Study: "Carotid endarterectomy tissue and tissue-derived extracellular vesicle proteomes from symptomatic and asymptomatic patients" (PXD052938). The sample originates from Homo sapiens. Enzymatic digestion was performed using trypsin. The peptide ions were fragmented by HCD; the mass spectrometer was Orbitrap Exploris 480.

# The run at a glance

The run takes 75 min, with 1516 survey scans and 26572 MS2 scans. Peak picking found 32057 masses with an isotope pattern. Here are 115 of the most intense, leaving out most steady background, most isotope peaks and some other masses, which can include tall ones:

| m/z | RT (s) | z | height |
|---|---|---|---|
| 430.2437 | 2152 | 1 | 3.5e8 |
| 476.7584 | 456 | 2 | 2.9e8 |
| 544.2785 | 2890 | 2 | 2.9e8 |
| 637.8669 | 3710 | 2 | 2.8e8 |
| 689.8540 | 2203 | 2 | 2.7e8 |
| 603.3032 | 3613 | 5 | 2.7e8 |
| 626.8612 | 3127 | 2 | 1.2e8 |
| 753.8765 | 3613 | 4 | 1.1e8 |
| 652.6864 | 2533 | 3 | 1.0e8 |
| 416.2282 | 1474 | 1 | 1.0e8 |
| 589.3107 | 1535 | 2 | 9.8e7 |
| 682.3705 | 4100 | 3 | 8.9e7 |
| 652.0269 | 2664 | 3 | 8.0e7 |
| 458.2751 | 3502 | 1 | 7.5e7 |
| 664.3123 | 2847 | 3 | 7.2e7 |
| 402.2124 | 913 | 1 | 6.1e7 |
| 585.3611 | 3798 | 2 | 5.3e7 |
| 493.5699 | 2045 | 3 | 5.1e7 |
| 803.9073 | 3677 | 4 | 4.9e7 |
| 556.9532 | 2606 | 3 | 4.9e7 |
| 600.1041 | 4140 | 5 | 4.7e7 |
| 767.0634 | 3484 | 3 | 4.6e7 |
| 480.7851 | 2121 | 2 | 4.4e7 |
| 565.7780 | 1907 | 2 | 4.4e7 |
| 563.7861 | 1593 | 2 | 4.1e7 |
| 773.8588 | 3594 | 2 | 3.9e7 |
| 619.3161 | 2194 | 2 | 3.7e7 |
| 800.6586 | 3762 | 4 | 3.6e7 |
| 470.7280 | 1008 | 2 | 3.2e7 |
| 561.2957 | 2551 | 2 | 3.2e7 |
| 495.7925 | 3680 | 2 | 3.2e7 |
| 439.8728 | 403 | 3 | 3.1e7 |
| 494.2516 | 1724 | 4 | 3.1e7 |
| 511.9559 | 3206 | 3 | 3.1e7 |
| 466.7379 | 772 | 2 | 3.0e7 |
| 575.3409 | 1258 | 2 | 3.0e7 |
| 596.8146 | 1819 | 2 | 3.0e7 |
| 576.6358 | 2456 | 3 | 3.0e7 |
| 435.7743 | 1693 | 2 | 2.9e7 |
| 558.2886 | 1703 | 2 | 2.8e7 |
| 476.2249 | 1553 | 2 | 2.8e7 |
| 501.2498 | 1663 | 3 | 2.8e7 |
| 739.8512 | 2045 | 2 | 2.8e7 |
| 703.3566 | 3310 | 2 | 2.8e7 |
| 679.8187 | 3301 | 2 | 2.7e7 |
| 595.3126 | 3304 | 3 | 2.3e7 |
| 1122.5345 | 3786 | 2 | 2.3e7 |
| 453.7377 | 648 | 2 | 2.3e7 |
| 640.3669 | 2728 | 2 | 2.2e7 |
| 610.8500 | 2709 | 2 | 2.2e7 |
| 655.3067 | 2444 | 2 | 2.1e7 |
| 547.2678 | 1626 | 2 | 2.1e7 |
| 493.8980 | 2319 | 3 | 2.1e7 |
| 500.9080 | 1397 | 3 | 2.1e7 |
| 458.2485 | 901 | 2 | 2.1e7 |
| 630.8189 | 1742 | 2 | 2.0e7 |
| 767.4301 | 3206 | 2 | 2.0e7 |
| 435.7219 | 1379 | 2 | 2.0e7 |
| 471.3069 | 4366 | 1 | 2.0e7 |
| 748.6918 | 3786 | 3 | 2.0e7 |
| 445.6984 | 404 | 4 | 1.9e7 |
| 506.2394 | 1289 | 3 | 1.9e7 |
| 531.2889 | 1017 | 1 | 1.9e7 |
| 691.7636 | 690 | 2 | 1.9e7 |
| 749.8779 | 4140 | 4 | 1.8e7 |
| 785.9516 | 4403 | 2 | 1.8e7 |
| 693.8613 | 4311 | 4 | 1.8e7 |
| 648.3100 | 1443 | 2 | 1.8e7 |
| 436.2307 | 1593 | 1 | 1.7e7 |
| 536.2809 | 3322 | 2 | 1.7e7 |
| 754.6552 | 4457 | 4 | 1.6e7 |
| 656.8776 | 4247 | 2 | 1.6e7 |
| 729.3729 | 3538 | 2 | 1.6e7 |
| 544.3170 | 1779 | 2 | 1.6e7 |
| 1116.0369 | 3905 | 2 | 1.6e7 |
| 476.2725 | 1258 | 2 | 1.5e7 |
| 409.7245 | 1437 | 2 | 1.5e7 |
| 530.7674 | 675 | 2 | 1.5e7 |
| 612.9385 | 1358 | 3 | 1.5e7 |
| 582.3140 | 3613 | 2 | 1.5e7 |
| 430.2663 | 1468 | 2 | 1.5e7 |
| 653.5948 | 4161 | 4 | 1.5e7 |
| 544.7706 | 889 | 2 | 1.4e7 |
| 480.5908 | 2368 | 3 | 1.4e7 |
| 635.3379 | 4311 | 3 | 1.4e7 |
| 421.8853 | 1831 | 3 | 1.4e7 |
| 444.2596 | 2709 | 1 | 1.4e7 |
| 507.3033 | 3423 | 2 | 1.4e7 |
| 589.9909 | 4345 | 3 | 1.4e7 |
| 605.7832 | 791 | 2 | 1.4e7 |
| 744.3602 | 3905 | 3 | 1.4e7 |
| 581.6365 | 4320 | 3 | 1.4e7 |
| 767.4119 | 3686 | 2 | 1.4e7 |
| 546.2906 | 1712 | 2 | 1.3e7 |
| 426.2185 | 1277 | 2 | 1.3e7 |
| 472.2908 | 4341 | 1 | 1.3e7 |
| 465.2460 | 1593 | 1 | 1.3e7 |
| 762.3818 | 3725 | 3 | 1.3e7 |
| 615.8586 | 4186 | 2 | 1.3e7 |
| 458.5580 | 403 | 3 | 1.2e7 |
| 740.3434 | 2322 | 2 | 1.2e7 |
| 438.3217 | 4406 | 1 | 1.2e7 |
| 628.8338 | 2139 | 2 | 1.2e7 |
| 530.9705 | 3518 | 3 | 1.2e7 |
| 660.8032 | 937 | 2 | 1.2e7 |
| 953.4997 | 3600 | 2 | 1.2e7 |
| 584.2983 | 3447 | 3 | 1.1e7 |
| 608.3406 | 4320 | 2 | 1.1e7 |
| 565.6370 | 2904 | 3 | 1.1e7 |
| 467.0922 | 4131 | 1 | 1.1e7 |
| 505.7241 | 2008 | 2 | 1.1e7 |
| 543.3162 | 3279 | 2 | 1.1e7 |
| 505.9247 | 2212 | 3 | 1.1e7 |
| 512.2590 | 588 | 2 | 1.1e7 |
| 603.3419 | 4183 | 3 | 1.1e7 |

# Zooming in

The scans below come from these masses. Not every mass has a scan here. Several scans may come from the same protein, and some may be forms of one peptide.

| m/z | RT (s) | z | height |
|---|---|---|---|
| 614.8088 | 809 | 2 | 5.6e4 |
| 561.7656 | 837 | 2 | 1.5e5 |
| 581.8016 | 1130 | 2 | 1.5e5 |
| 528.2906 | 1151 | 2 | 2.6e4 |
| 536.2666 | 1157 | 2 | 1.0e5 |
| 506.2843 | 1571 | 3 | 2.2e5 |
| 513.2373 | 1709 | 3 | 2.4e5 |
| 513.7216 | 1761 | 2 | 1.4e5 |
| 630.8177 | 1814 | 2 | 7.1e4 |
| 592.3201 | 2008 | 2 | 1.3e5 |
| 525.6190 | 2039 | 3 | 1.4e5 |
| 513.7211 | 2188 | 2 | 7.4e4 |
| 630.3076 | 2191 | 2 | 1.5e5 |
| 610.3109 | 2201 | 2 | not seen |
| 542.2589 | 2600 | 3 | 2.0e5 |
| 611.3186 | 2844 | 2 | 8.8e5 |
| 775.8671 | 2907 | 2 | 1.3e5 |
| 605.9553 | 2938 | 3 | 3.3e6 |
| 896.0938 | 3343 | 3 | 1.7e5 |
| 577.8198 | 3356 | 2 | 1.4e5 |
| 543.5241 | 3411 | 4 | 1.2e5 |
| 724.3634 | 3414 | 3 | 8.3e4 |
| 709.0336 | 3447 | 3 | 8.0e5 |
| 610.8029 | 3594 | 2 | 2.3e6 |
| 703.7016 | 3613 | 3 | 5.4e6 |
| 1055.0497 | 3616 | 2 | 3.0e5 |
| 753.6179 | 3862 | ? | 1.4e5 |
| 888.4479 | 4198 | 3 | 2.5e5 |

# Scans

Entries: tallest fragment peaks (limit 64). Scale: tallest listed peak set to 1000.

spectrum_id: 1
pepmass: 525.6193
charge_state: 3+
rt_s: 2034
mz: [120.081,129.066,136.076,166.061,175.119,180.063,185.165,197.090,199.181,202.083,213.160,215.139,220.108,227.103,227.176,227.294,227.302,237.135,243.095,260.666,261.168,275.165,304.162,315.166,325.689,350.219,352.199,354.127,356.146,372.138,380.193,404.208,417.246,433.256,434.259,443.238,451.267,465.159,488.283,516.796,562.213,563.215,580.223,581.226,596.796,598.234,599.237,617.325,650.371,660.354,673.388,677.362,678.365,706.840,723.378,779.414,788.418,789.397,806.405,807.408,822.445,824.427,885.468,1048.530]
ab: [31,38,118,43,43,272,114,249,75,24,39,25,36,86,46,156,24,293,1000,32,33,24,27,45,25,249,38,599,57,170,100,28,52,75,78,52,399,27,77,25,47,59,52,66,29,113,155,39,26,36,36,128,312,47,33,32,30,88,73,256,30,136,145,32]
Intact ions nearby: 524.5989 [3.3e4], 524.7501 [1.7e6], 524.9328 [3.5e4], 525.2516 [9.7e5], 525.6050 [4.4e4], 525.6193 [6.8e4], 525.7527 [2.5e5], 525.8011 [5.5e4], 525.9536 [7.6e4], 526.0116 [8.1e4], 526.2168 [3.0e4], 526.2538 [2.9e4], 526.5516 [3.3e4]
Proposed sequence: LVNSLYPDGSK(cm)PVK
Probability correct: 0.30
Other possibilities: LVNSLYPDGSKPVK(cm) (prob. 0.05)
Source protein: Transgelin (TAGLN, Q01995), if the peptide is right
Peak annotations (first sequence): y6 (673.39), y7 (788.42), y8 (885.47), y8++ (443.24), y9 (1048.53), b2 (213.16), a2 (185.17), imm Y (136.08)

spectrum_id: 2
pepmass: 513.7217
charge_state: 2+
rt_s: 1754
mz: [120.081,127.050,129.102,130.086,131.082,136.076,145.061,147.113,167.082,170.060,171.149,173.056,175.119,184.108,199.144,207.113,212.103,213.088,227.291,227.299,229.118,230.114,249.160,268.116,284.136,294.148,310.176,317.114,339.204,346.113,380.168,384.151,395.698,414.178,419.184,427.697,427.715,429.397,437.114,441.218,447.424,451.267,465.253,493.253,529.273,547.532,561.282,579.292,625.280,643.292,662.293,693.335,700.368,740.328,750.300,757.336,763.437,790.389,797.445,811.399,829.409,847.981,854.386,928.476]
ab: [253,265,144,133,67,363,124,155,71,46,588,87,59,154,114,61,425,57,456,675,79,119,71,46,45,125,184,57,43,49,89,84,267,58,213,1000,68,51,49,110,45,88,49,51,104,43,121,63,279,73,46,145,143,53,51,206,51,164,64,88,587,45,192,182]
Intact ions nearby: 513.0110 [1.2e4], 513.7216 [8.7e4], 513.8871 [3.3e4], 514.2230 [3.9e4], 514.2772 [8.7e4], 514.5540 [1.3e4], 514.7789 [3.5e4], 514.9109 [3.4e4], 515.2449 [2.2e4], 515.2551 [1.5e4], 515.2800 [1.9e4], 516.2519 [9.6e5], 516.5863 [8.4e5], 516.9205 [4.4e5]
Proposed sequence: GDPNW(ox)FM(ox)K
Probability correct: 0.90
Source protein: Transgelin (TAGLN, Q01995)
Peak annotations: y1 (147.11), y2 (294.15), y3 (441.22), y4 (643.29), y5 (757.34), y6 (854.39), y6++ (427.70), b2 (173.06), b4 (384.15), y1-H2O (129.10), y1-NH3 (130.09), y4-CH4SO (579.29), y4-H2O (625.28), y5-CH4SO (693.34), y6-CH4SO (790.39), y6-CH4SO++ (395.70), y6-NH3++ (419.18), a2 (145.06), internal-PNW(ox) (414.18), imm F (120.08)

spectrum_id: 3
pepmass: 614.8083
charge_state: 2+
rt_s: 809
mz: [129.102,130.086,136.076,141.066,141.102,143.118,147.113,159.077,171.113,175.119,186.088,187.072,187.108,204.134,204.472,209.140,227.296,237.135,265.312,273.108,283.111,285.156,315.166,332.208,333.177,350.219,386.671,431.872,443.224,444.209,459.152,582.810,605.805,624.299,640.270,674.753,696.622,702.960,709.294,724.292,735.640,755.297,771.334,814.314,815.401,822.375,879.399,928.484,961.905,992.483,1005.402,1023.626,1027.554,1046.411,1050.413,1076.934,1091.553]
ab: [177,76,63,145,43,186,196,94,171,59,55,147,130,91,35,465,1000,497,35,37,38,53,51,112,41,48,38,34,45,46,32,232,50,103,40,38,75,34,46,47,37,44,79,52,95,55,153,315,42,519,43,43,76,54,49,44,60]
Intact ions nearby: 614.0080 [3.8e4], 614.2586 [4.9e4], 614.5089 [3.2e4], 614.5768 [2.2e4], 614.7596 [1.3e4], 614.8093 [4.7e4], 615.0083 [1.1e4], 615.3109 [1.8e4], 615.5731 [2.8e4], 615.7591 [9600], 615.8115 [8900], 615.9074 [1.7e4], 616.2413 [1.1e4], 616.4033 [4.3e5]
Proposed sequence: HVIGLQ(deam)M(ox)GSNR
Probability correct: 0.65
Other possibilities: HVIGLQM(ox)GSN(deam)R (prob. 0.30)
Source protein: Transgelin (TAGLN, Q01995)
Peak annotations (first sequence): y1 (175.12), y6 (709.29), y7 (822.38), y8 (879.40), y9 (992.48), y10 (1091.55), b2 (237.14), b3 (350.22), y8-CH4SO (815.40), y9-CH4SO (928.48), y10-CH4SO (1027.55), b3-H2O (332.21), a2 (209.14), parent-CH4SO++ (582.81), parent-H2O++ (605.81)

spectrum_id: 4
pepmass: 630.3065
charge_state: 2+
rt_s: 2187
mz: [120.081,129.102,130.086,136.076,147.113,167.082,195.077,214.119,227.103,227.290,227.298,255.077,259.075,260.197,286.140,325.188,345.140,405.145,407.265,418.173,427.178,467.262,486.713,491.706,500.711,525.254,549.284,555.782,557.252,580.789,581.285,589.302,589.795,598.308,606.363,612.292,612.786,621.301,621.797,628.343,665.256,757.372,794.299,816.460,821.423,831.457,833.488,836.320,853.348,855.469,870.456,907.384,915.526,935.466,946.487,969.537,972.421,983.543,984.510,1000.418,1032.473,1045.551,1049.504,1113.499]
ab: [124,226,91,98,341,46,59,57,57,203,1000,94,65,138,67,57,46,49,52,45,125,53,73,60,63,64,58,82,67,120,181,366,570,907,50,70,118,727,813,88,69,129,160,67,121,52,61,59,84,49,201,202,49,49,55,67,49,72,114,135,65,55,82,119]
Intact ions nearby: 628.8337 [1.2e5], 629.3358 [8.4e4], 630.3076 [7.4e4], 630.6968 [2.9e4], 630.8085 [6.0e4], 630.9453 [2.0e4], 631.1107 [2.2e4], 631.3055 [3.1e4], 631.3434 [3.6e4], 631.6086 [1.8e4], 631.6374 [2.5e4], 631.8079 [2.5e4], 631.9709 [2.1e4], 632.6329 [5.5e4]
Proposed sequence: QM(ox)EQVAQFLK with a sodium ion in place of a proton (+21.982 Da) (unlocalised)
Probability correct: 0.90
Source protein: Transgelin (TAGLN, Q01995)
Peak annotations: y1 (147.11), y2 (260.20), y3 (407.27), y5 (606.36), y7 (833.49), y8 (984.51), b7 (853.35), b8 (1000.42), b9 (1113.50), y1-H2O (129.10), y1-NH3 (130.09), y7-NH3 (816.46), b2-NH3 (259.08), b7-NH3 (836.32), b9-CH4SO (1049.50), a8 (972.42), parent-CH4SO++ (598.31), parent-H2O++ (621.30), parent-NH3++ (621.80), imm F (120.08)

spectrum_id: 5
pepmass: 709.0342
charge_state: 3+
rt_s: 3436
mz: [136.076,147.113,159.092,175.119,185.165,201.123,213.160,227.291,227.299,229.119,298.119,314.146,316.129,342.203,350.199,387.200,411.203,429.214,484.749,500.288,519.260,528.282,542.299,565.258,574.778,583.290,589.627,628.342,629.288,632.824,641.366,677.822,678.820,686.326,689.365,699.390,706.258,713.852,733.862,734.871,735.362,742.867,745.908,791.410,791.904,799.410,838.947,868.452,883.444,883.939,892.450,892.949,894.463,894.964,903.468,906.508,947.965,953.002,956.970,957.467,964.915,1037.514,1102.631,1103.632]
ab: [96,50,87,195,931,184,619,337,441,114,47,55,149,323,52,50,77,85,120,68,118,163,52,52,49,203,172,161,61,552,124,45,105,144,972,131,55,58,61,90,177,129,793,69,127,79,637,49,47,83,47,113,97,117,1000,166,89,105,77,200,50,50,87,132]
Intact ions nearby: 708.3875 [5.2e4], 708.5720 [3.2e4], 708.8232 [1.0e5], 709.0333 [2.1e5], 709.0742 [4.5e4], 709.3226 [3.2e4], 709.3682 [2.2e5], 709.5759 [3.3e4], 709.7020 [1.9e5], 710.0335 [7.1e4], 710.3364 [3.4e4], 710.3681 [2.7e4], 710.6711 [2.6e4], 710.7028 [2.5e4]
Proposed sequence: none found

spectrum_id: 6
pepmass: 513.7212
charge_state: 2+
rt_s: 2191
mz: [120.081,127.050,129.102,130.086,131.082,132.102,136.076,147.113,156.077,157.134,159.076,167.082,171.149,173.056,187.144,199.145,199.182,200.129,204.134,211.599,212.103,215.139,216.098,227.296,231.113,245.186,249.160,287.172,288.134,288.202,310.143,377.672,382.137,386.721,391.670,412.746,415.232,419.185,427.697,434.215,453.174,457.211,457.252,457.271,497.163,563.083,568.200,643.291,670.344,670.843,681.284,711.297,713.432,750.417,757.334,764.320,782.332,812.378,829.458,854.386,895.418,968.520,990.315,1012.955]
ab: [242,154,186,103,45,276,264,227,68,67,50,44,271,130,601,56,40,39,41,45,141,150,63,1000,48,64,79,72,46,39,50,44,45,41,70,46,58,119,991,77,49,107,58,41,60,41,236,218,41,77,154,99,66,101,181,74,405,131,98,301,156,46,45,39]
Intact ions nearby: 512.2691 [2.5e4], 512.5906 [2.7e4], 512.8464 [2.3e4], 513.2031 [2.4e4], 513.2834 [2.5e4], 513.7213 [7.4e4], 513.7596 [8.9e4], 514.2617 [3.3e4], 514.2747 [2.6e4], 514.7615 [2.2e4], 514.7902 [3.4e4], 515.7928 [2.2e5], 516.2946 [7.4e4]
The same precursor as scan 2, but 7 min later. A modification may sit on another residue here, which would move the fragments between the two sites. The peaks in common include that scan's b2, y1, y4, y5, y6 and y6++.
Proposed sequence: GDPNWFM(diox)K
Probability correct: 0.90
Source protein: Transgelin (TAGLN, Q01995)
Peak annotations: y1 (147.11), y2 (310.14), y3 (457.21), y4 (643.29), y5 (757.33), y6 (854.39), y6++ (427.70), b2 (173.06), y1-H2O (129.10), y1-NH3 (130.09), y6-NH3++ (419.19), imm F (120.08)

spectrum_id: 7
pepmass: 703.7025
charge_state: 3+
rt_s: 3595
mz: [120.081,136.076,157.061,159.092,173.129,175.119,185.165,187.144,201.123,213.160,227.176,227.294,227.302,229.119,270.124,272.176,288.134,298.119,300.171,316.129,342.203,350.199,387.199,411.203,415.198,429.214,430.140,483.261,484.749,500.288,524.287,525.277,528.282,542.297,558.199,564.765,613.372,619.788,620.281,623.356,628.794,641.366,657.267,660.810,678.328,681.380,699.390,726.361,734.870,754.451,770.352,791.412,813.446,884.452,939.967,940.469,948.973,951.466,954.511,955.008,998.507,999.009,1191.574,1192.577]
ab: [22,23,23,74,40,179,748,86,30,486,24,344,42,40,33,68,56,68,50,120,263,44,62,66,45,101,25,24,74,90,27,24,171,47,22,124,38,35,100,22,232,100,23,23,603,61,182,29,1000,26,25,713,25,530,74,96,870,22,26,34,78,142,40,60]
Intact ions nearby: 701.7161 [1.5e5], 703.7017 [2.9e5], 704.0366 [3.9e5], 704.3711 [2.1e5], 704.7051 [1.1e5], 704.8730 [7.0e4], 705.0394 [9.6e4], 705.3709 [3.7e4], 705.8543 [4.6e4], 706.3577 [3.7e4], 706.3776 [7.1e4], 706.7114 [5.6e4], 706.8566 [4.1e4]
Proposed sequence: LVEWIIVQC(cam)GPDVGRPDR
Probability correct: 0.99
Source protein: Transgelin (TAGLN, Q01995)
Peak annotations: y1 (175.12), y3 (387.20), y6 (699.39), y6++ (350.20), y9++ (484.75), y10++ (564.77), y11++ (628.79), y12++ (678.33), y13++ (734.87), y14++ (791.41), y15++ (884.45), y16++ (948.97), y17++ (998.51), b2 (213.16), b3 (342.20), b4 (528.28), b5 (641.37), b6 (754.45), y6-H2O (681.38), y9-NH3 (951.47), y11-H2O++ (619.79), y11-NH3++ (620.28), y13-NH3++ (726.36), y16-H2O++ (939.97), b5-H2O (623.36), a2 (185.17), a4 (500.29), a5 (613.37), internal-VE-CO (201.12), internal-II (227.18), internal-VE (229.12), internal-WI-CO (272.18), internal-EW-CO (288.13), internal-EW-H2O (298.12), internal-WI (300.17), internal-EW (316.13), internal-EWI-H2O (411.20), internal-VEW (415.20), internal-EWI (429.21), internal-C(cam)GPD (430.14), internal-PDVGR (525.28), internal-EWII (542.30), imm W (159.09), y16-H2O++ M+1 (940.47), y17++ M+1 (999.01)

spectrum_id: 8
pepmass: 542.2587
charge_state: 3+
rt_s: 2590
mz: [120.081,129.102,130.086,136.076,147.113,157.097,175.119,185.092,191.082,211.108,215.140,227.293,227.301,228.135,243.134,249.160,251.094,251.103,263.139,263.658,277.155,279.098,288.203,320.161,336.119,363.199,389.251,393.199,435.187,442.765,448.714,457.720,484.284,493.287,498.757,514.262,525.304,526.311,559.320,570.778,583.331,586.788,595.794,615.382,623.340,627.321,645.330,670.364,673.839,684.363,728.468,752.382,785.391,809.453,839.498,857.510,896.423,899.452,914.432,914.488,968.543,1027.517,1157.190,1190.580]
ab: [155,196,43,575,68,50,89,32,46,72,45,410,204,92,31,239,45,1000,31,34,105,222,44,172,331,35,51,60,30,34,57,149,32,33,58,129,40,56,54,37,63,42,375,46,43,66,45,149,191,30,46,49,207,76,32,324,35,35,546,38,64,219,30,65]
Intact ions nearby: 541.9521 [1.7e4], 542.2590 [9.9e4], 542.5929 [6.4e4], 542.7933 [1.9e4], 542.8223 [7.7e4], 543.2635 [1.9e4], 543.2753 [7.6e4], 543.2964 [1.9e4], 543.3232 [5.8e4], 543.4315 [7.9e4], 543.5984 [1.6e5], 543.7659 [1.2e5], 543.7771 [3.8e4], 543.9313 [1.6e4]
Proposed sequence: DYGVYLEDSGHTLR
Probability correct: 0.99
Source protein: Peroxiredoxin-4 (PRDX4, Q13162)
Peak annotations: y1 (175.12), y2 (288.20), y3 (389.25), y4 (526.31), y4++ (263.66), y5 (583.33), y6 (670.36), y7 (785.39), y7++ (393.20), y8 (914.43), y8++ (457.72), y9 (1027.52), y9++ (514.26), y10 (1190.58), y10++ (595.79), y11++ (645.33), y12++ (673.84), b2 (279.10), b3 (336.12), b4 (435.19), y8-H2O (896.42), y8-H2O++ (448.71), y10-H2O++ (586.79), a2 (251.10), internal-GV-CO (129.10), internal-GV (157.10), internal-TL (215.14), internal-LE (243.13), internal-YL-CO (249.16), internal-VY (263.14), internal-YL (277.16), internal-YGV (320.16), imm Y (136.08)

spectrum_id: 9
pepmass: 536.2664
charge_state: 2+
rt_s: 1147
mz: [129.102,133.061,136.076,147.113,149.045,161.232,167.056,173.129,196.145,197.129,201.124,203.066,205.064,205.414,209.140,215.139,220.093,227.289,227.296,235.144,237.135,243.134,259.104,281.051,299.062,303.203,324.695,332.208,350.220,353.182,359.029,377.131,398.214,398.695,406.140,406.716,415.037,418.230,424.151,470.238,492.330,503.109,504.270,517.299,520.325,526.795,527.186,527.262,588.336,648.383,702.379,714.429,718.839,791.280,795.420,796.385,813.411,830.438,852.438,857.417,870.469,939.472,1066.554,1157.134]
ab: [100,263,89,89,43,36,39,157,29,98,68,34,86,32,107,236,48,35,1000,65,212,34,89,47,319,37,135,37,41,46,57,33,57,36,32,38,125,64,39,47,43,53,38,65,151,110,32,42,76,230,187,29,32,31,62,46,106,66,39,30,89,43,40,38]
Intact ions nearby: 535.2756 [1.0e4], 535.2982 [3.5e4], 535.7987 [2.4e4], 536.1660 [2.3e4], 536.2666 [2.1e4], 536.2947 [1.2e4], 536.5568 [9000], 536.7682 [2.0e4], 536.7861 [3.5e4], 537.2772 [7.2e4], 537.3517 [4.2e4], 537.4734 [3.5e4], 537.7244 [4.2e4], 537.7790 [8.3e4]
Proposed sequence: HVIGLQM(ox)GSN
Probability correct: 0.99
Source protein: Transgelin (TAGLN, Q01995)
Peak annotations: y1 (133.06), y2 (220.09), y4 (424.15), b2 (237.14), b3 (350.22), b5 (520.33), b6 (648.38), b6++ (324.70), b7 (795.42), b7++ (398.21), b8 (852.44), b9 (939.47), b9++ (470.24), y2-NH3 (203.07), y3-H2O (259.10), y4-H2O (406.14), y9-CH4SO (870.47), b3-H2O (332.21), a2 (209.14), a5 (492.33), parent-CH4SO++ (504.27), parent-H2O++ (527.26)

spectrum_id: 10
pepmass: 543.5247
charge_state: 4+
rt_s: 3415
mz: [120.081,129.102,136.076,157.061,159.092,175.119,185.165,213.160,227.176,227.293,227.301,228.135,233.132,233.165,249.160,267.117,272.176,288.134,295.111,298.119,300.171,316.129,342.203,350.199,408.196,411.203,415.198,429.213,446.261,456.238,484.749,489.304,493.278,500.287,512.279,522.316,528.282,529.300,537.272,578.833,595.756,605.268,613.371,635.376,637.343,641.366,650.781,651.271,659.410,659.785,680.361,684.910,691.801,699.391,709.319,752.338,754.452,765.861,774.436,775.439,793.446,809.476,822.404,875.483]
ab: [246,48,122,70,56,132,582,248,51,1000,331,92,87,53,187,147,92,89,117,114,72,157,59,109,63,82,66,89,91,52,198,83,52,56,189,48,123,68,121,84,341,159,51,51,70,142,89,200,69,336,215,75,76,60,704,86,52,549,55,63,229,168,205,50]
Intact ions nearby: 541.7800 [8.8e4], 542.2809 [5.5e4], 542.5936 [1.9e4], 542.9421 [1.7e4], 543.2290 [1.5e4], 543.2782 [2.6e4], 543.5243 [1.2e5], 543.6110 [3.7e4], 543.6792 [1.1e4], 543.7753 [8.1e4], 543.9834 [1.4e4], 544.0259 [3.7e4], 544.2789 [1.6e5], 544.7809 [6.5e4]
Against scan 7, this peptide measures about 61.98 Da heavier. Shared peaks include scan 7's b3, b4, b5, b6, y1, y6, y6++ and y9++. Moved by the same mass, divided by the ion's charge: that scan's y10++ to 595.76, y11++ to 659.79, y12++ to 709.32, y13++ to 765.86, y14++ to 822.40.
Proposed sequence: LVEWIIVQC(cys)GPDVGRPDR
Probability correct: 0.90
Source protein: Transgelin (TAGLN, Q01995)
Peak annotations: y1 (175.12), y6 (699.39), y6++ (350.20), y8++ (456.24), y9++ (484.75), y10++ (595.76), y11++ (659.79), y12++ (709.32), y13++ (765.86), y14++ (822.40), b2 (213.16), b3 (342.20), b4 (528.28), b5 (641.37), b6 (754.45), y11-H2O++ (650.78), y11-NH3++ (651.27), a2 (185.17), a4 (500.29), a5 (613.37), internal-II (227.18), internal-VQ (228.14), internal-WI-CO (272.18), internal-EW-CO (288.13), internal-EW-H2O (298.12), internal-WI (300.17), internal-EW (316.13), internal-EWI-H2O (411.20), internal-VEW (415.20), internal-EWI (429.21), imm W (159.09)

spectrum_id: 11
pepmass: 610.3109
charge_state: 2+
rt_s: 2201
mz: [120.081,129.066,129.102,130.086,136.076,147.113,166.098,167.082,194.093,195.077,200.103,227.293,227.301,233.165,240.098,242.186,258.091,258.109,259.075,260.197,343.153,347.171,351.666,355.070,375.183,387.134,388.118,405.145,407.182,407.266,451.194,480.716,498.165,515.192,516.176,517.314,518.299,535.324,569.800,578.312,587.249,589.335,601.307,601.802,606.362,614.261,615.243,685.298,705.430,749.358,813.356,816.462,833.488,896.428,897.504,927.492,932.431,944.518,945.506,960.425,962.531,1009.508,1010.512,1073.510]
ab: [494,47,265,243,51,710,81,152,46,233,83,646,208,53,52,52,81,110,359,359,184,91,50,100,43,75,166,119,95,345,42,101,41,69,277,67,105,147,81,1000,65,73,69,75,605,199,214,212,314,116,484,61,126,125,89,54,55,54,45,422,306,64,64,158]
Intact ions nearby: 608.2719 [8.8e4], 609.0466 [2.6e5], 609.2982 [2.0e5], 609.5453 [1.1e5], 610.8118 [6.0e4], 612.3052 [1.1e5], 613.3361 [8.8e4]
Against scan 4, this peptide measures about 39.99 Da lighter. Recurring here: that scan's y1, y2, y3, y5 and y7. Shifted by that mass: scan 4's b7 to 813.36, b8 to 960.43, b9 to 1073.51, y8 to 944.52.
Proposed sequence: QM(ox)E(-h2o)QVAQFLK
Probability correct: 0.85
Source protein: Transgelin (TAGLN, Q01995)
Peak annotations: y1 (147.11), y2 (260.20), y3 (407.27), y4 (535.32), y5 (606.36), y6 (705.43), y7 (833.49), y8 (944.52), b3 (387.13), b4 (515.19), b5 (614.26), b6 (685.30), b7 (813.36), b8 (960.43), b9 (1073.51), y1-H2O (129.10), y1-NH3 (130.09), y2-H2O (242.19), y4-H2O (517.31), y4-NH3 (518.30), y5-NH3 (589.34), y7-NH3 (816.46), y8-NH3 (927.49), b2-H2O (258.09), b2-NH3 (259.08), b4-CH4SO (451.19), b4-NH3 (498.17), b7-CH4SO (749.36), b8-CH4SO (896.43), b9-CH4SO (1009.51), a8 (932.43), parent-CH4SO++ (578.31), parent-H2O++ (601.31), parent-NH3++ (601.80), internal-AQ (200.10), internal-E(-h2o)Q (240.10), internal-AQF (347.17), imm F (120.08), b9-CH4SO M+1 (1010.51)

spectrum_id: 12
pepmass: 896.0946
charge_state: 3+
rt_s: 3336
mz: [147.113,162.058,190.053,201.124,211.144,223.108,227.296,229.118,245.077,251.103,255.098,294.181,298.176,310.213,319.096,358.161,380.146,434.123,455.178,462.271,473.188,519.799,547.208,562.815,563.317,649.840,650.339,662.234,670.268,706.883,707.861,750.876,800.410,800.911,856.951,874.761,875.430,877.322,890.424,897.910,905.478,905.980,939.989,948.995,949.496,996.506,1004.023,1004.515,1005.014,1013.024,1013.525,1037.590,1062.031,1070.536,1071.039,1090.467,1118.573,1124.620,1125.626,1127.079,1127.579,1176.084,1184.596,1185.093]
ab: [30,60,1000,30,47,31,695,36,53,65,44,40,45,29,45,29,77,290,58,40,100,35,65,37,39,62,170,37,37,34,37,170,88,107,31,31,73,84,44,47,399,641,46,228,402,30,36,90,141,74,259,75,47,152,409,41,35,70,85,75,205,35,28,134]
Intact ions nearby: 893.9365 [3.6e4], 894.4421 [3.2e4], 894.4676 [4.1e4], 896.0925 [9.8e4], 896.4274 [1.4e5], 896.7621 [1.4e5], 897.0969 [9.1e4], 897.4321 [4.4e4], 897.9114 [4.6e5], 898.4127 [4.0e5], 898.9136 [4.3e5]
Proposed sequence: (ac)-M(ox)EDLDQSPLVSSSDSPPRPQPAFK
Probability correct: 0.99
Source protein: Reticulon-4 (RTN4, Q9NQC3)
Peak annotations: y1 (147.11), y2 (294.18), y4 (462.27), y9 (1037.59), y10 (1124.62), y10++ (562.82), y14++ (750.88), y15++ (800.41), y16++ (856.95), y17++ (905.48), y18++ (949.00), y19++ (1013.02), y20++ (1070.54), y21++ (1127.08), y22++ (1184.60), b1 (190.05), b2 (319.10), b3 (434.12), b4 (547.21), b5 (662.23), b7 (877.32), y18-H2O++ (939.99), y19-H2O++ (1004.02), y19-NH3++ (1004.52), y20-NH3++ (1062.03), y21-NH3++ (1118.57), y22-NH3++ (1176.08), b2-CH4SO (255.10), a1 (162.06), parent-CH4SO+++ (874.76), parent-NH3+++ (890.42), internal-DL-CO (201.12), internal-PL (211.14), internal-DL (229.12), internal-ED (245.08), internal-SPL (298.18), internal-PLV (310.21), internal-EDL (358.16), internal-EDLD (473.19), y10++ M+1 (563.32), y15++ M+1 (800.91), y17++ M+1 (905.98), y18++ M+1 (949.50), y19-NH3++ M+1 (1005.01), y10 M+1 (1125.63)

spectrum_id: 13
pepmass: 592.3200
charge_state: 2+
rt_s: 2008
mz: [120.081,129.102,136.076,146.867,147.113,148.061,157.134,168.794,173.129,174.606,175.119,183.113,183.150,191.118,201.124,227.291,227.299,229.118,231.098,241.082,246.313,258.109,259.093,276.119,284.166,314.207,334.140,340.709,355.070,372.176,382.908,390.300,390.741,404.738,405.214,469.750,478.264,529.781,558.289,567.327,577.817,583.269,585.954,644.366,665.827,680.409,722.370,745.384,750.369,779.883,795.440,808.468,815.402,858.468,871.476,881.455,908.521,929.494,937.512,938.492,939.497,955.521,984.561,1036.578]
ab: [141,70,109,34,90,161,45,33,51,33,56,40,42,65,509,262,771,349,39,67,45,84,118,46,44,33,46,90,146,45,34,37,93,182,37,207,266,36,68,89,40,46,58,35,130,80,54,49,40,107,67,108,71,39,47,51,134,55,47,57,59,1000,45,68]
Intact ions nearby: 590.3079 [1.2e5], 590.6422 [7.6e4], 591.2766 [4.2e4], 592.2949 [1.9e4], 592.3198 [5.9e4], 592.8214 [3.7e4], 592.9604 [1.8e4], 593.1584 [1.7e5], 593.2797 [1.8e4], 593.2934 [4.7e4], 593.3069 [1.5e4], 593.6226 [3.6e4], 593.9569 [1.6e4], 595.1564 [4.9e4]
Proposed sequence: VEPLRAELQE
Probability correct: 0.99
Source protein: Apolipoprotein A-I (APOA1, P02647)
Peak annotations: y1 (148.06), y2 (276.12), y6 (745.38), y7 (858.47), y8 (955.52), y8++ (478.26), b2 (229.12), b7 (795.44), b8 (908.52), b9 (1036.58), y2-H2O (258.11), y2-NH3 (259.09), y3-NH3 (372.18), y8-H2O (937.51), y8-NH3 (938.49), y8-NH3++ (469.75), a2 (201.12), internal-PLRAE (567.33), internal-PLRAEL (680.41), y8-NH3 M+1 (939.50)

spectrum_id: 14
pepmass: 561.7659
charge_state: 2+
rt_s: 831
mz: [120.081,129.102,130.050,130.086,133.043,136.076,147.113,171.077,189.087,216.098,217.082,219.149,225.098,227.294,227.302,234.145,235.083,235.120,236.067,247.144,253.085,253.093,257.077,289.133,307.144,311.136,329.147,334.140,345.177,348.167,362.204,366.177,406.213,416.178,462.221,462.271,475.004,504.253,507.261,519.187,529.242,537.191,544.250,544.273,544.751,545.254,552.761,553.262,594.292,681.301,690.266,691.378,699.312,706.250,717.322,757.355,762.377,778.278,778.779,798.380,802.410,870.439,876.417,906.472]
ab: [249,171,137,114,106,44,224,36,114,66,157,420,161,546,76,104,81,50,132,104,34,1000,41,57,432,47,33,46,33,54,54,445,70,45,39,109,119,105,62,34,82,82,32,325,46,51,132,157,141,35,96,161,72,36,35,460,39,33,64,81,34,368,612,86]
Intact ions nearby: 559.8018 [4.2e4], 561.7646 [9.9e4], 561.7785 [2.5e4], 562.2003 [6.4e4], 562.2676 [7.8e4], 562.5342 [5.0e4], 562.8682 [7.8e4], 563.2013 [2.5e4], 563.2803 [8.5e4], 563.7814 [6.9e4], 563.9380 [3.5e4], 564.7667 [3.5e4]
Proposed sequence: DHLYSTVC(cam)K
Probability correct: 0.99
Source protein: Transforming growth factor beta-1-induced transcript 1 protein (TGFB1I1, O43294)
Peak annotations: y1 (147.11), y2 (307.14), y3 (406.21), y4 (507.26), y5 (594.29), y6 (757.36), y7 (870.44), y8++ (504.25), b2 (253.09), b3 (366.18), b4 (529.24), b6 (717.32), y1-H2O (129.10), y1-NH3 (130.09), y5-NH3++ (289.13), b2-H2O (235.08), b3-H2O (348.17), b6-H2O (699.31), b7-H2O (798.38), a2 (225.10), parent-H2O++ (552.76), internal-ST-H2O (171.08), internal-ST (189.09), imm C(cam) (133.04), imm Y (136.08), parent-H2O++ M+1 (553.26)

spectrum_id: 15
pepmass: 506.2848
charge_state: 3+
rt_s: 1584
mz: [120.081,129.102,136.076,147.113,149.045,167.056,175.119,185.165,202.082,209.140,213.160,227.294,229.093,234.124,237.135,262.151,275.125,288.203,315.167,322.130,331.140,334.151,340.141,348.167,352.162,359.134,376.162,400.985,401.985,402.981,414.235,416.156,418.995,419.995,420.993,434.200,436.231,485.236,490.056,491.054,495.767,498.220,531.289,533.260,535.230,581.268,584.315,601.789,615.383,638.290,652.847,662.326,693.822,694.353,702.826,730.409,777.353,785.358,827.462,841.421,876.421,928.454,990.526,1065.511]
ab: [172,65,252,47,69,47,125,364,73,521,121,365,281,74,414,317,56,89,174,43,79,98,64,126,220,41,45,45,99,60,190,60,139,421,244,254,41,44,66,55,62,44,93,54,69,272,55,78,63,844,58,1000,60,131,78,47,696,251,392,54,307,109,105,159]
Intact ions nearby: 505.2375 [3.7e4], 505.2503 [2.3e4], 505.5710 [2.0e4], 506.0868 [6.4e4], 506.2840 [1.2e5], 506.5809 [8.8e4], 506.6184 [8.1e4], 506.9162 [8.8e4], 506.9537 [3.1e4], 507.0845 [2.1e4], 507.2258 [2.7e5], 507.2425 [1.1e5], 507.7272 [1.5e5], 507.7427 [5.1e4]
Proposed sequence: LVNSLYPDGSKPVK
Probability correct: 0.99
Source protein: Transgelin (TAGLN, Q01995)
Peak annotations: y1 (147.11), y6 (615.38), y7 (730.41), y8 (827.46), y9 (990.53), y9++ (495.77), y12++ (652.85), b2 (213.16), b4 (414.24), y1-H2O (129.10), a2 (185.17), imm Y (136.08)
Another precursor seems to contribute: GGNFGFGDSR/2 at m/z 507.23, with y1 (175.12), b3 (229.09), y2 (262.15), b4 (376.16), y4 (434.20), y5 (581.27), y6 (638.29), y7 (785.36)

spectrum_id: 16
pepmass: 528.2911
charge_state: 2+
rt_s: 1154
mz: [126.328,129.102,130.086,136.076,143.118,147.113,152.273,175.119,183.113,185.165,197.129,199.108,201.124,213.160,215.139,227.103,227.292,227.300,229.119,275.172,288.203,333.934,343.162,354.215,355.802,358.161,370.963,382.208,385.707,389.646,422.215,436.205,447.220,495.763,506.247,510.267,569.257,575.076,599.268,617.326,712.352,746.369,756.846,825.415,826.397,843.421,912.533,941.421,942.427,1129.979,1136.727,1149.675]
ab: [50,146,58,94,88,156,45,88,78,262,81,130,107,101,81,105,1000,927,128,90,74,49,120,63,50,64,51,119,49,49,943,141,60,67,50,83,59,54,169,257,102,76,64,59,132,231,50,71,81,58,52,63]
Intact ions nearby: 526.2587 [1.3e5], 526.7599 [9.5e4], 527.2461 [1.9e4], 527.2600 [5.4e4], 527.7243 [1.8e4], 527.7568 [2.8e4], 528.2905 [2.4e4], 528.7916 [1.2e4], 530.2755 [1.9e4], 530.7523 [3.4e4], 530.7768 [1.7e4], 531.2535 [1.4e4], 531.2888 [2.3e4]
Proposed sequence: LVPEAVGDQK
Probability correct: 0.99
Source protein: Cysteine--tRNA ligase, cytoplasmic (CARS1, P49589)
Peak annotations: y1 (147.11), y2 (275.17), y4 (447.22), y6 (617.33), y7 (746.37), y8 (843.42), y8++ (422.22), b2 (213.16), y1-H2O (129.10), y1-NH3 (130.09), y8-H2O (825.42), y8-NH3 (826.40), a2 (185.17), internal-AVGD (343.16), internal-PEAVGD (569.26)

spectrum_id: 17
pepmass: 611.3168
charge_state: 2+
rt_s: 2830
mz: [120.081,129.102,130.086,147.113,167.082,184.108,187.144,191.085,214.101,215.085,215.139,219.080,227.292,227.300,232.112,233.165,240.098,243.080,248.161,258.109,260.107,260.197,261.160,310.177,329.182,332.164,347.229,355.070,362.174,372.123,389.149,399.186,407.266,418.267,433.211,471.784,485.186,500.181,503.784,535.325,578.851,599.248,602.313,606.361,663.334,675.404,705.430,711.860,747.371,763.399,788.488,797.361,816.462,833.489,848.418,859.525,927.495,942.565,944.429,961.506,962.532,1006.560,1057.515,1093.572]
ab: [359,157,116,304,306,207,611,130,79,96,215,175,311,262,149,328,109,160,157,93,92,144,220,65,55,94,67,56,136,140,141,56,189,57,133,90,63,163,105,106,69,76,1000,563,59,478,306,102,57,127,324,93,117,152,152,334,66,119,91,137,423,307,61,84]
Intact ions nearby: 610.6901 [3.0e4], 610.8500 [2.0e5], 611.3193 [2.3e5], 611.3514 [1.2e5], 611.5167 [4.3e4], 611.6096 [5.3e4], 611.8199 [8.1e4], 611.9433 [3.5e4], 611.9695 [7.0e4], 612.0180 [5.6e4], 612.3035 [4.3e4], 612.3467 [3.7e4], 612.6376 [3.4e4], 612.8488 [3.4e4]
Relative to scan 11, this peptide measures about 2.01 Da heavier. Shared peaks include that scan's y1, y2, y3, y4, y5, y6 and y7. Moved by the same mass: that scan's b3 to 389.15.
Proposed sequence: QMEQVAQFLK
Probability correct: 0.99
Source protein: Transgelin (TAGLN, Q01995)
Peak annotations: y1 (147.11), y2 (260.20), y3 (407.27), y4 (535.33), y5 (606.36), y6 (705.43), y7 (833.49), y8 (962.53), y9 (1093.57), b2 (260.11), b3 (389.15), y1-H2O (129.10), y1-NH3 (130.09), y7-NH3 (816.46), b2-NH3 (243.08), b3-NH3 (372.12), b4-NH3 (500.18), b5-NH3 (599.25), b7-H2O (797.36), b8-H2O (944.43), b9-H2O (1057.52), a2 (232.11), parent-H2O++ (602.31), internal-FL-CO (233.17), internal-EQ-H2O (240.10), internal-EQ (258.11), internal-FL (261.16), imm F (120.08)
Another precursor seems to contribute: TLM(ox)ALGSLAVTK/2 at m/z 610.85, with b2 (215.14), y2 (248.16), y3 (347.23), b3 (362.17), y4 (418.27), b4 (433.21), y7 (675.40), y8 (788.49), y9 (859.53), y10 (1006.56)

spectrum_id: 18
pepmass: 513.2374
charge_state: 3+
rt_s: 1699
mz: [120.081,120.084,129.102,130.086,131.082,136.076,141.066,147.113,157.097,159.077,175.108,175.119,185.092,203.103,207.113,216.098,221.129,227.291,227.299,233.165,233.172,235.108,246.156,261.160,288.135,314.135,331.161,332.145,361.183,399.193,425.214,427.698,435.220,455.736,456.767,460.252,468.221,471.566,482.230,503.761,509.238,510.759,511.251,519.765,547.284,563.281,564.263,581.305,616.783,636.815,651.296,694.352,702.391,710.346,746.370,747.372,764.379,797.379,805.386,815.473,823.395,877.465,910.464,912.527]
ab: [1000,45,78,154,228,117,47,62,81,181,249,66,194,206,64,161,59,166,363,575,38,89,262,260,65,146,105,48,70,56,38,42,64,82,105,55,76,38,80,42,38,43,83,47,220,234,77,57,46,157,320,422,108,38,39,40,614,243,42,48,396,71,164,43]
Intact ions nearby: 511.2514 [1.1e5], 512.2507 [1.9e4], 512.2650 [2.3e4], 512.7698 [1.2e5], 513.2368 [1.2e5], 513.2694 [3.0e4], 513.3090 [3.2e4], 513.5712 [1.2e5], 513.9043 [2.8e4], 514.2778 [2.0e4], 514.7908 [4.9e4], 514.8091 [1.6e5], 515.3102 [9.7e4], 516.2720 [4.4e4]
Proposed sequence: GTFSQLSELH(ox)C(cam)DK
Probability correct: 0.35
Source protein: Hemoglobin subunit delta (HBD, P02042) (or a close relative), if the peptide is right
Peak annotations: y1 (147.11), y8++ (509.24), y10++ (616.78), b2 (159.08), y1-H2O (129.10), y1-NH3 (130.09), y9-H2O++ (564.26), b2-H2O (141.07), b3-H2O (288.14), a2 (131.08), imm F (120.08)

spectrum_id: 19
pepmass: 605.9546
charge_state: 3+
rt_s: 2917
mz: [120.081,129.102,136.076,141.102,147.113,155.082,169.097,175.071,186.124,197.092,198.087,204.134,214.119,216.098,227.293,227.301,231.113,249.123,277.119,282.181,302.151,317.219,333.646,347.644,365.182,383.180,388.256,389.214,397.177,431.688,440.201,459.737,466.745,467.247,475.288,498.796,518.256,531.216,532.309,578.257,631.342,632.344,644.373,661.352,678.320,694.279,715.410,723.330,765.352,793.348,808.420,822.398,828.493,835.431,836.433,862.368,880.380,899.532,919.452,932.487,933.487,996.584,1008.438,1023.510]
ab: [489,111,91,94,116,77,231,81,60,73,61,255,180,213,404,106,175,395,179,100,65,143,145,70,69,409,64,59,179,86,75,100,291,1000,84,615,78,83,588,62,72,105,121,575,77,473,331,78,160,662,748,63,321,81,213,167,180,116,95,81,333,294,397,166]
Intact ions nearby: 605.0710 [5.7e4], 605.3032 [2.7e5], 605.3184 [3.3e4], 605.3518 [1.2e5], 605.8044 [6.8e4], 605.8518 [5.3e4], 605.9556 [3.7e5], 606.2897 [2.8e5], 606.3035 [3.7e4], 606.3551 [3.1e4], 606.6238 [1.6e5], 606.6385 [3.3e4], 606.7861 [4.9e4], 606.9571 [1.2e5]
Proposed sequence: DSGRDYVSQFEGSALGK
Probability correct: 0.99
Source protein: Apolipoprotein A-I (APOA1, P02647)
Peak annotations: y1 (147.11), y2 (204.13), y3 (317.22), y4 (388.26), y5 (475.29), y6 (532.31), y7 (661.35), y8 (808.42), y10 (1023.51), b5 (531.22), b6 (694.28), b6++ (347.64), b7 (793.35), b7++ (397.18), b8 (880.38), b9 (1008.44), b10++ (578.26), y1-H2O (129.10), y2-H2O (186.12), y9-NH3 (919.45), y9-H2O++ (459.74), b8-H2O (862.37), b8-H2O++ (431.69), a2 (175.07), a7 (765.35), internal-SQ-H2O (198.09), internal-SQ (216.10), imm F (120.08), imm Y (136.08)
Another precursor seems to contribute: EFPGFLENQK/2 at m/z 604.80, with b2 (277.12), y3 (389.21), y4 (518.26), y5 (631.34), y7 (835.43), y8 (932.49)

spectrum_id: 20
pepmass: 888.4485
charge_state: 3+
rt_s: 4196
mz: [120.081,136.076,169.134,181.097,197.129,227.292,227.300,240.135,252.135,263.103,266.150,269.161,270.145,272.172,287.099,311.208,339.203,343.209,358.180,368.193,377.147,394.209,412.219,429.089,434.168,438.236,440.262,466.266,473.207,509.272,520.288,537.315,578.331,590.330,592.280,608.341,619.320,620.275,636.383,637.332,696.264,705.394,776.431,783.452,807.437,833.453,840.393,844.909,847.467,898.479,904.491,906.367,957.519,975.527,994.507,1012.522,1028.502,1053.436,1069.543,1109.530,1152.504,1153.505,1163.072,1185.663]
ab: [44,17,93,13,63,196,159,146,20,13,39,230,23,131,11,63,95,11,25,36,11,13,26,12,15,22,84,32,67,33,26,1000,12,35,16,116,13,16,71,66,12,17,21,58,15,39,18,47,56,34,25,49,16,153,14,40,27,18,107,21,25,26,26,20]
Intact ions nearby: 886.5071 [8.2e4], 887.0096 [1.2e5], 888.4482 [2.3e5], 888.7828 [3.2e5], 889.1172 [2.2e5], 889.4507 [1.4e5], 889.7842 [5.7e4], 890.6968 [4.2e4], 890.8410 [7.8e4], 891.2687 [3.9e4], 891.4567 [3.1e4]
Proposed sequence: AAPVPTAPAAGAPLM(ox)DFGNDFVPPAPR
Probability correct: 0.98
Source protein: Reticulon-4 (RTN4, Q9NQC3)
Peak annotations: y2 (272.17), y3 (343.21), y4 (440.26), y5 (537.32), y5++ (269.16), y6 (636.38), y7 (783.45), y8 (898.48), y9 (1012.52), y10 (1069.54), y15++ (844.91), y20++ (1028.50), y23++ (1163.07), b3 (240.14), b4 (339.20), b7 (608.34), b8 (705.39), b9 (776.43), b10 (847.47), b11 (904.49), b12 (975.53), b14 (1185.66), y5-NH3 (520.29), y9-H2O (994.51), b7-H2O (590.33), b12-H2O (957.52), a4 (311.21), internal-PV-CO (169.13), internal-PV (197.13), internal-PTA-H2O (252.14), internal-DF (263.10), internal-PPA (266.15), internal-PTA (270.15), internal-GND (287.10), internal-PLM(ox) (358.18), internal-PAAGA (368.19), internal-NDF (377.15), internal-DFGN (434.17), internal-PTAPA (438.24), internal-PVPTA (466.27), internal-PLM(ox)D (473.21), internal-PTAPAA (509.27), internal-PLM(ox)DF (620.28), imm F (120.08)

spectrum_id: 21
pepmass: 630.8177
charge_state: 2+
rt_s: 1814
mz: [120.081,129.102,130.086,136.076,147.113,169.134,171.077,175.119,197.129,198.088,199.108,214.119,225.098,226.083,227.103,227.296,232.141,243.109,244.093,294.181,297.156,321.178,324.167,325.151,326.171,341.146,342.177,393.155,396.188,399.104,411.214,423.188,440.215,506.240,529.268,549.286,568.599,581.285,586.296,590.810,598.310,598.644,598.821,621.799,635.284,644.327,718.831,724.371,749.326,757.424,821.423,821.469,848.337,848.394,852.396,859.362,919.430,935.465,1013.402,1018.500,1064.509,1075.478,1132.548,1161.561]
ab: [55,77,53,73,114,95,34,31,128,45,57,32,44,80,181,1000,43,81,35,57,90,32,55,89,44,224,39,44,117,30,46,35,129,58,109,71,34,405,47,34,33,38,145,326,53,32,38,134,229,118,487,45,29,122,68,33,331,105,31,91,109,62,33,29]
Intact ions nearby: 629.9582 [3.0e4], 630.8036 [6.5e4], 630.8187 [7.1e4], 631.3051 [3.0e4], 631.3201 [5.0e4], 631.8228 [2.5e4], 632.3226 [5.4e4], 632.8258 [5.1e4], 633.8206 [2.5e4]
Proposed sequence: VPENPPSM(ox)VFK
Probability correct: 0.99
Source protein: Transgelin (TAGLN, Q01995)
Peak annotations: y1 (147.11), y2 (294.18), y6 (724.37), y7 (821.42), y7++ (411.21), y8 (935.47), y9 (1064.51), y10 (1161.56), y10++ (581.29), b2 (197.13), b3 (326.17), b4 (440.22), y1-H2O (129.10), y1-NH3 (130.09), y7-CH4SO (757.42), y10-CH4SO++ (549.29), b4-NH3 (423.19), a2 (169.13), parent-CH4SO++ (598.82), internal-PEN (341.15), internal-NPPS (396.19), imm F (120.08)

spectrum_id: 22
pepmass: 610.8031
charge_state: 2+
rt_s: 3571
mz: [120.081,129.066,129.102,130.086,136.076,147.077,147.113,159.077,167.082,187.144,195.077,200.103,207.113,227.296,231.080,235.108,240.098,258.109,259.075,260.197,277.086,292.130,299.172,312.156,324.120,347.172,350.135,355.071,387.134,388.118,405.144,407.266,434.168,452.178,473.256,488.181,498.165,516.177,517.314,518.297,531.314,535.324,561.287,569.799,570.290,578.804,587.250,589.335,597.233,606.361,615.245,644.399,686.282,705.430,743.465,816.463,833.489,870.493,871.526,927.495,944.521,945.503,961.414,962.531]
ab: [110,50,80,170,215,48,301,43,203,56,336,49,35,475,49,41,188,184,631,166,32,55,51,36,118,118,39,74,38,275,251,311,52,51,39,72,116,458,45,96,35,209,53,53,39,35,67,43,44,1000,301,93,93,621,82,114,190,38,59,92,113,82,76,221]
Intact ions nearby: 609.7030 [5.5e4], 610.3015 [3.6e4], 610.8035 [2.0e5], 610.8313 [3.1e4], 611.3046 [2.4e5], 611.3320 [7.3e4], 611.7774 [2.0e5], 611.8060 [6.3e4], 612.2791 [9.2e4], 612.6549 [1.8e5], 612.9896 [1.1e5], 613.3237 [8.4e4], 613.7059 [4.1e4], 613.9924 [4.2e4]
Compared with scan 11, this peptide measures about 0.98 Da heavier. Shared peaks include scan 11's y1, y2, y3, y4, y5, y6 and y7. Moved by the same mass: that scan's b3 to 388.12, b4 to 516.18, b5 to 615.25, b6 to 686.28, b8 to 961.41.
Proposed sequence: (pyro)-QM(ox)EQVAQFLK
Probability correct: 0.99
Source protein: Transgelin (TAGLN, Q01995)
Peak annotations: y1 (147.11), y2 (260.20), y3 (407.27), y4 (535.32), y5 (606.36), y6 (705.43), y7 (833.49), y8 (962.53), b2 (259.08), b3 (388.12), b4 (516.18), b5 (615.25), b6 (686.28), b8 (961.41), y1-H2O (129.10), y1-NH3 (130.09), y4-H2O (517.31), y4-NH3 (518.30), y5-NH3 (589.34), y7-NH3 (816.46), y8-H2O (944.52), y8-NH3 (945.50), y8-NH3++ (473.26), b2-CH4SO (195.08), b3-CH4SO (324.12), b4-CH4SO (452.18), b4-H2O (498.17), b5-H2O (597.23), a2 (231.08), a4 (488.18), a5 (587.25), parent-CH4SO++ (578.80), internal-AQ (200.10), internal-EQ-H2O (240.10), internal-EQ (258.11), internal-M(ox)E (277.09), internal-QVA (299.17), internal-AQF (347.17), internal-M(ox)EQ-H2O (387.13), internal-M(ox)EQ (405.14), imm F (120.08)

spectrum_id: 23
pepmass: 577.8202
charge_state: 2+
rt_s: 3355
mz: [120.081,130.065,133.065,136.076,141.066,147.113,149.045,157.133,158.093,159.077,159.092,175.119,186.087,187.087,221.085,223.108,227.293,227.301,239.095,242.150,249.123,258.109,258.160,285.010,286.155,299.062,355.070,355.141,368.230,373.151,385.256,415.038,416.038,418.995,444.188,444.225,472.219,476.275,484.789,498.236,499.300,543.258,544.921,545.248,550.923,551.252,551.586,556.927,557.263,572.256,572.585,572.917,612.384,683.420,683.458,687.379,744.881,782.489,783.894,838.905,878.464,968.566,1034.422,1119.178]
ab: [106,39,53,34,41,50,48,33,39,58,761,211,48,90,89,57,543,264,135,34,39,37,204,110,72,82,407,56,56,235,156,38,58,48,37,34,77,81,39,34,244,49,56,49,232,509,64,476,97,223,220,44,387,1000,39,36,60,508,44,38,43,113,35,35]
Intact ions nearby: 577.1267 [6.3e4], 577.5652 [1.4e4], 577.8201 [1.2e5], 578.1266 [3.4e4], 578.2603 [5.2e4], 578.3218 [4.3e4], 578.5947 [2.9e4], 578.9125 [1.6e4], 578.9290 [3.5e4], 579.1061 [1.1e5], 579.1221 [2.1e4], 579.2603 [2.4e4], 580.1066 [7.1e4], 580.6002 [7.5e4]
Proposed sequence: GEWVALNPLR
Probability correct: 0.99
Source protein: Complement factor H (CFH, P08603)
Peak annotations: y1 (175.12), y3 (385.26), y4 (499.30), y5 (612.38), y6 (683.42), y7 (782.49), y8 (968.57), y8++ (484.79), b3 (373.15), b4 (472.22), b5 (543.26), y1-NH3 (158.09), y3-NH3 (368.23), y8-NH3++ (476.28), b3-H2O (355.14), a2 (159.08), a4 (444.23), internal-WV-CO (258.16), internal-WV (286.16), imm W (159.09)

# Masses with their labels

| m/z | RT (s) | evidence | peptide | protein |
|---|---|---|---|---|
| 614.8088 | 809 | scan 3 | HVIGLQ(deam)M(ox)GSNR (site uncertain) | TAGLN |
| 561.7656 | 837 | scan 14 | DHLYSTVC(cam)K | TGFB1I1 |
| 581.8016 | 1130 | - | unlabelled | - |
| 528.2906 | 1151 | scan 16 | LVPEAVGDQK | CARS1 |
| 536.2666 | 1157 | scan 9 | HVIGLQM(ox)GSN | TAGLN |
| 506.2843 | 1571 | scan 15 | LVNSLYPDGSKPVK | TAGLN |
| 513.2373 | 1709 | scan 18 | GTFSQLSELH(ox)C(cam)DK (only a guess) | HBD (or a close relative), if the peptide is right |
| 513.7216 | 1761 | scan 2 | GDPNW(ox)FM(ox)K | TAGLN |
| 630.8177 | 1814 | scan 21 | VPENPPSM(ox)VFK | TAGLN |
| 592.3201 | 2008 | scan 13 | VEPLRAELQE | APOA1 |
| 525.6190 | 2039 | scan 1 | LVNSLYPDGSK(cm)PVK (only a guess) | TAGLN, if the peptide is right |
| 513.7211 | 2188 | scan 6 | GDPNWFM(diox)K | TAGLN |
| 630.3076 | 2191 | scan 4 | QM(ox)EQVAQFLK with a sodium ion in place of a proton (+21.982 Da); the site is not settled | TAGLN |
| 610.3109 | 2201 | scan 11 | QM(ox)E(-h2o)QVAQFLK | TAGLN |
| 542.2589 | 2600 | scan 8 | DYGVYLEDSGHTLR | PRDX4 |
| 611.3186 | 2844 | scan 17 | QMEQVAQFLK | TAGLN |
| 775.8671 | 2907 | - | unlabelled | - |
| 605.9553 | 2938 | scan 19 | DSGRDYVSQFEGSALGK | APOA1 |
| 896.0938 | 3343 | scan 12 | (ac)-M(ox)EDLDQSPLVSSSDSPPRPQPAFK | RTN4 |
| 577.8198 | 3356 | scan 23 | GEWVALNPLR | CFH |
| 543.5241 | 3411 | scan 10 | LVEWIIVQC(cys)GPDVGRPDR | TAGLN |
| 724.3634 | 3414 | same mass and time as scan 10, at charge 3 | LVEWIIVQC(cys)GPDVGRPDR | TAGLN |
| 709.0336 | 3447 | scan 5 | unlabelled | - |
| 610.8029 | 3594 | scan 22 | (pyro)-QM(ox)EQVAQFLK | TAGLN |
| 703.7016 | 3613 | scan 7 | LVEWIIVQC(cam)GPDVGRPDR | TAGLN |
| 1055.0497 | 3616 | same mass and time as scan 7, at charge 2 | LVEWIIVQC(cam)GPDVGRPDR | TAGLN |
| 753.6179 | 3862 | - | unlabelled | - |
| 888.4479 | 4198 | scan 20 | AAPVPTAPAAGAPLM(ox)DFGNDFVPPAPR | RTN4 |

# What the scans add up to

- Scans 2, 3, 4, 6, 7, 9, 10, 11, 15, 17, 21 and 22: 7 peptides of Transgelin (TAGLN, Q01995). These scans cover residues 30-47, 65-99, 147-154 and 173-183 of its 201 residues. Scan 1 may belong here too.
- Scans 12 and 20: 2 peptides of Reticulon-4 (RTN4, Q9NQC3). These scans cover residues 1-24 and 65-91 of its 1192 residues.
- Scans 13 and 19: 2 peptides of Apolipoprotein A-I (APOA1, P02647). These scans cover residues 48-64 and 143-152 of its 267 residues.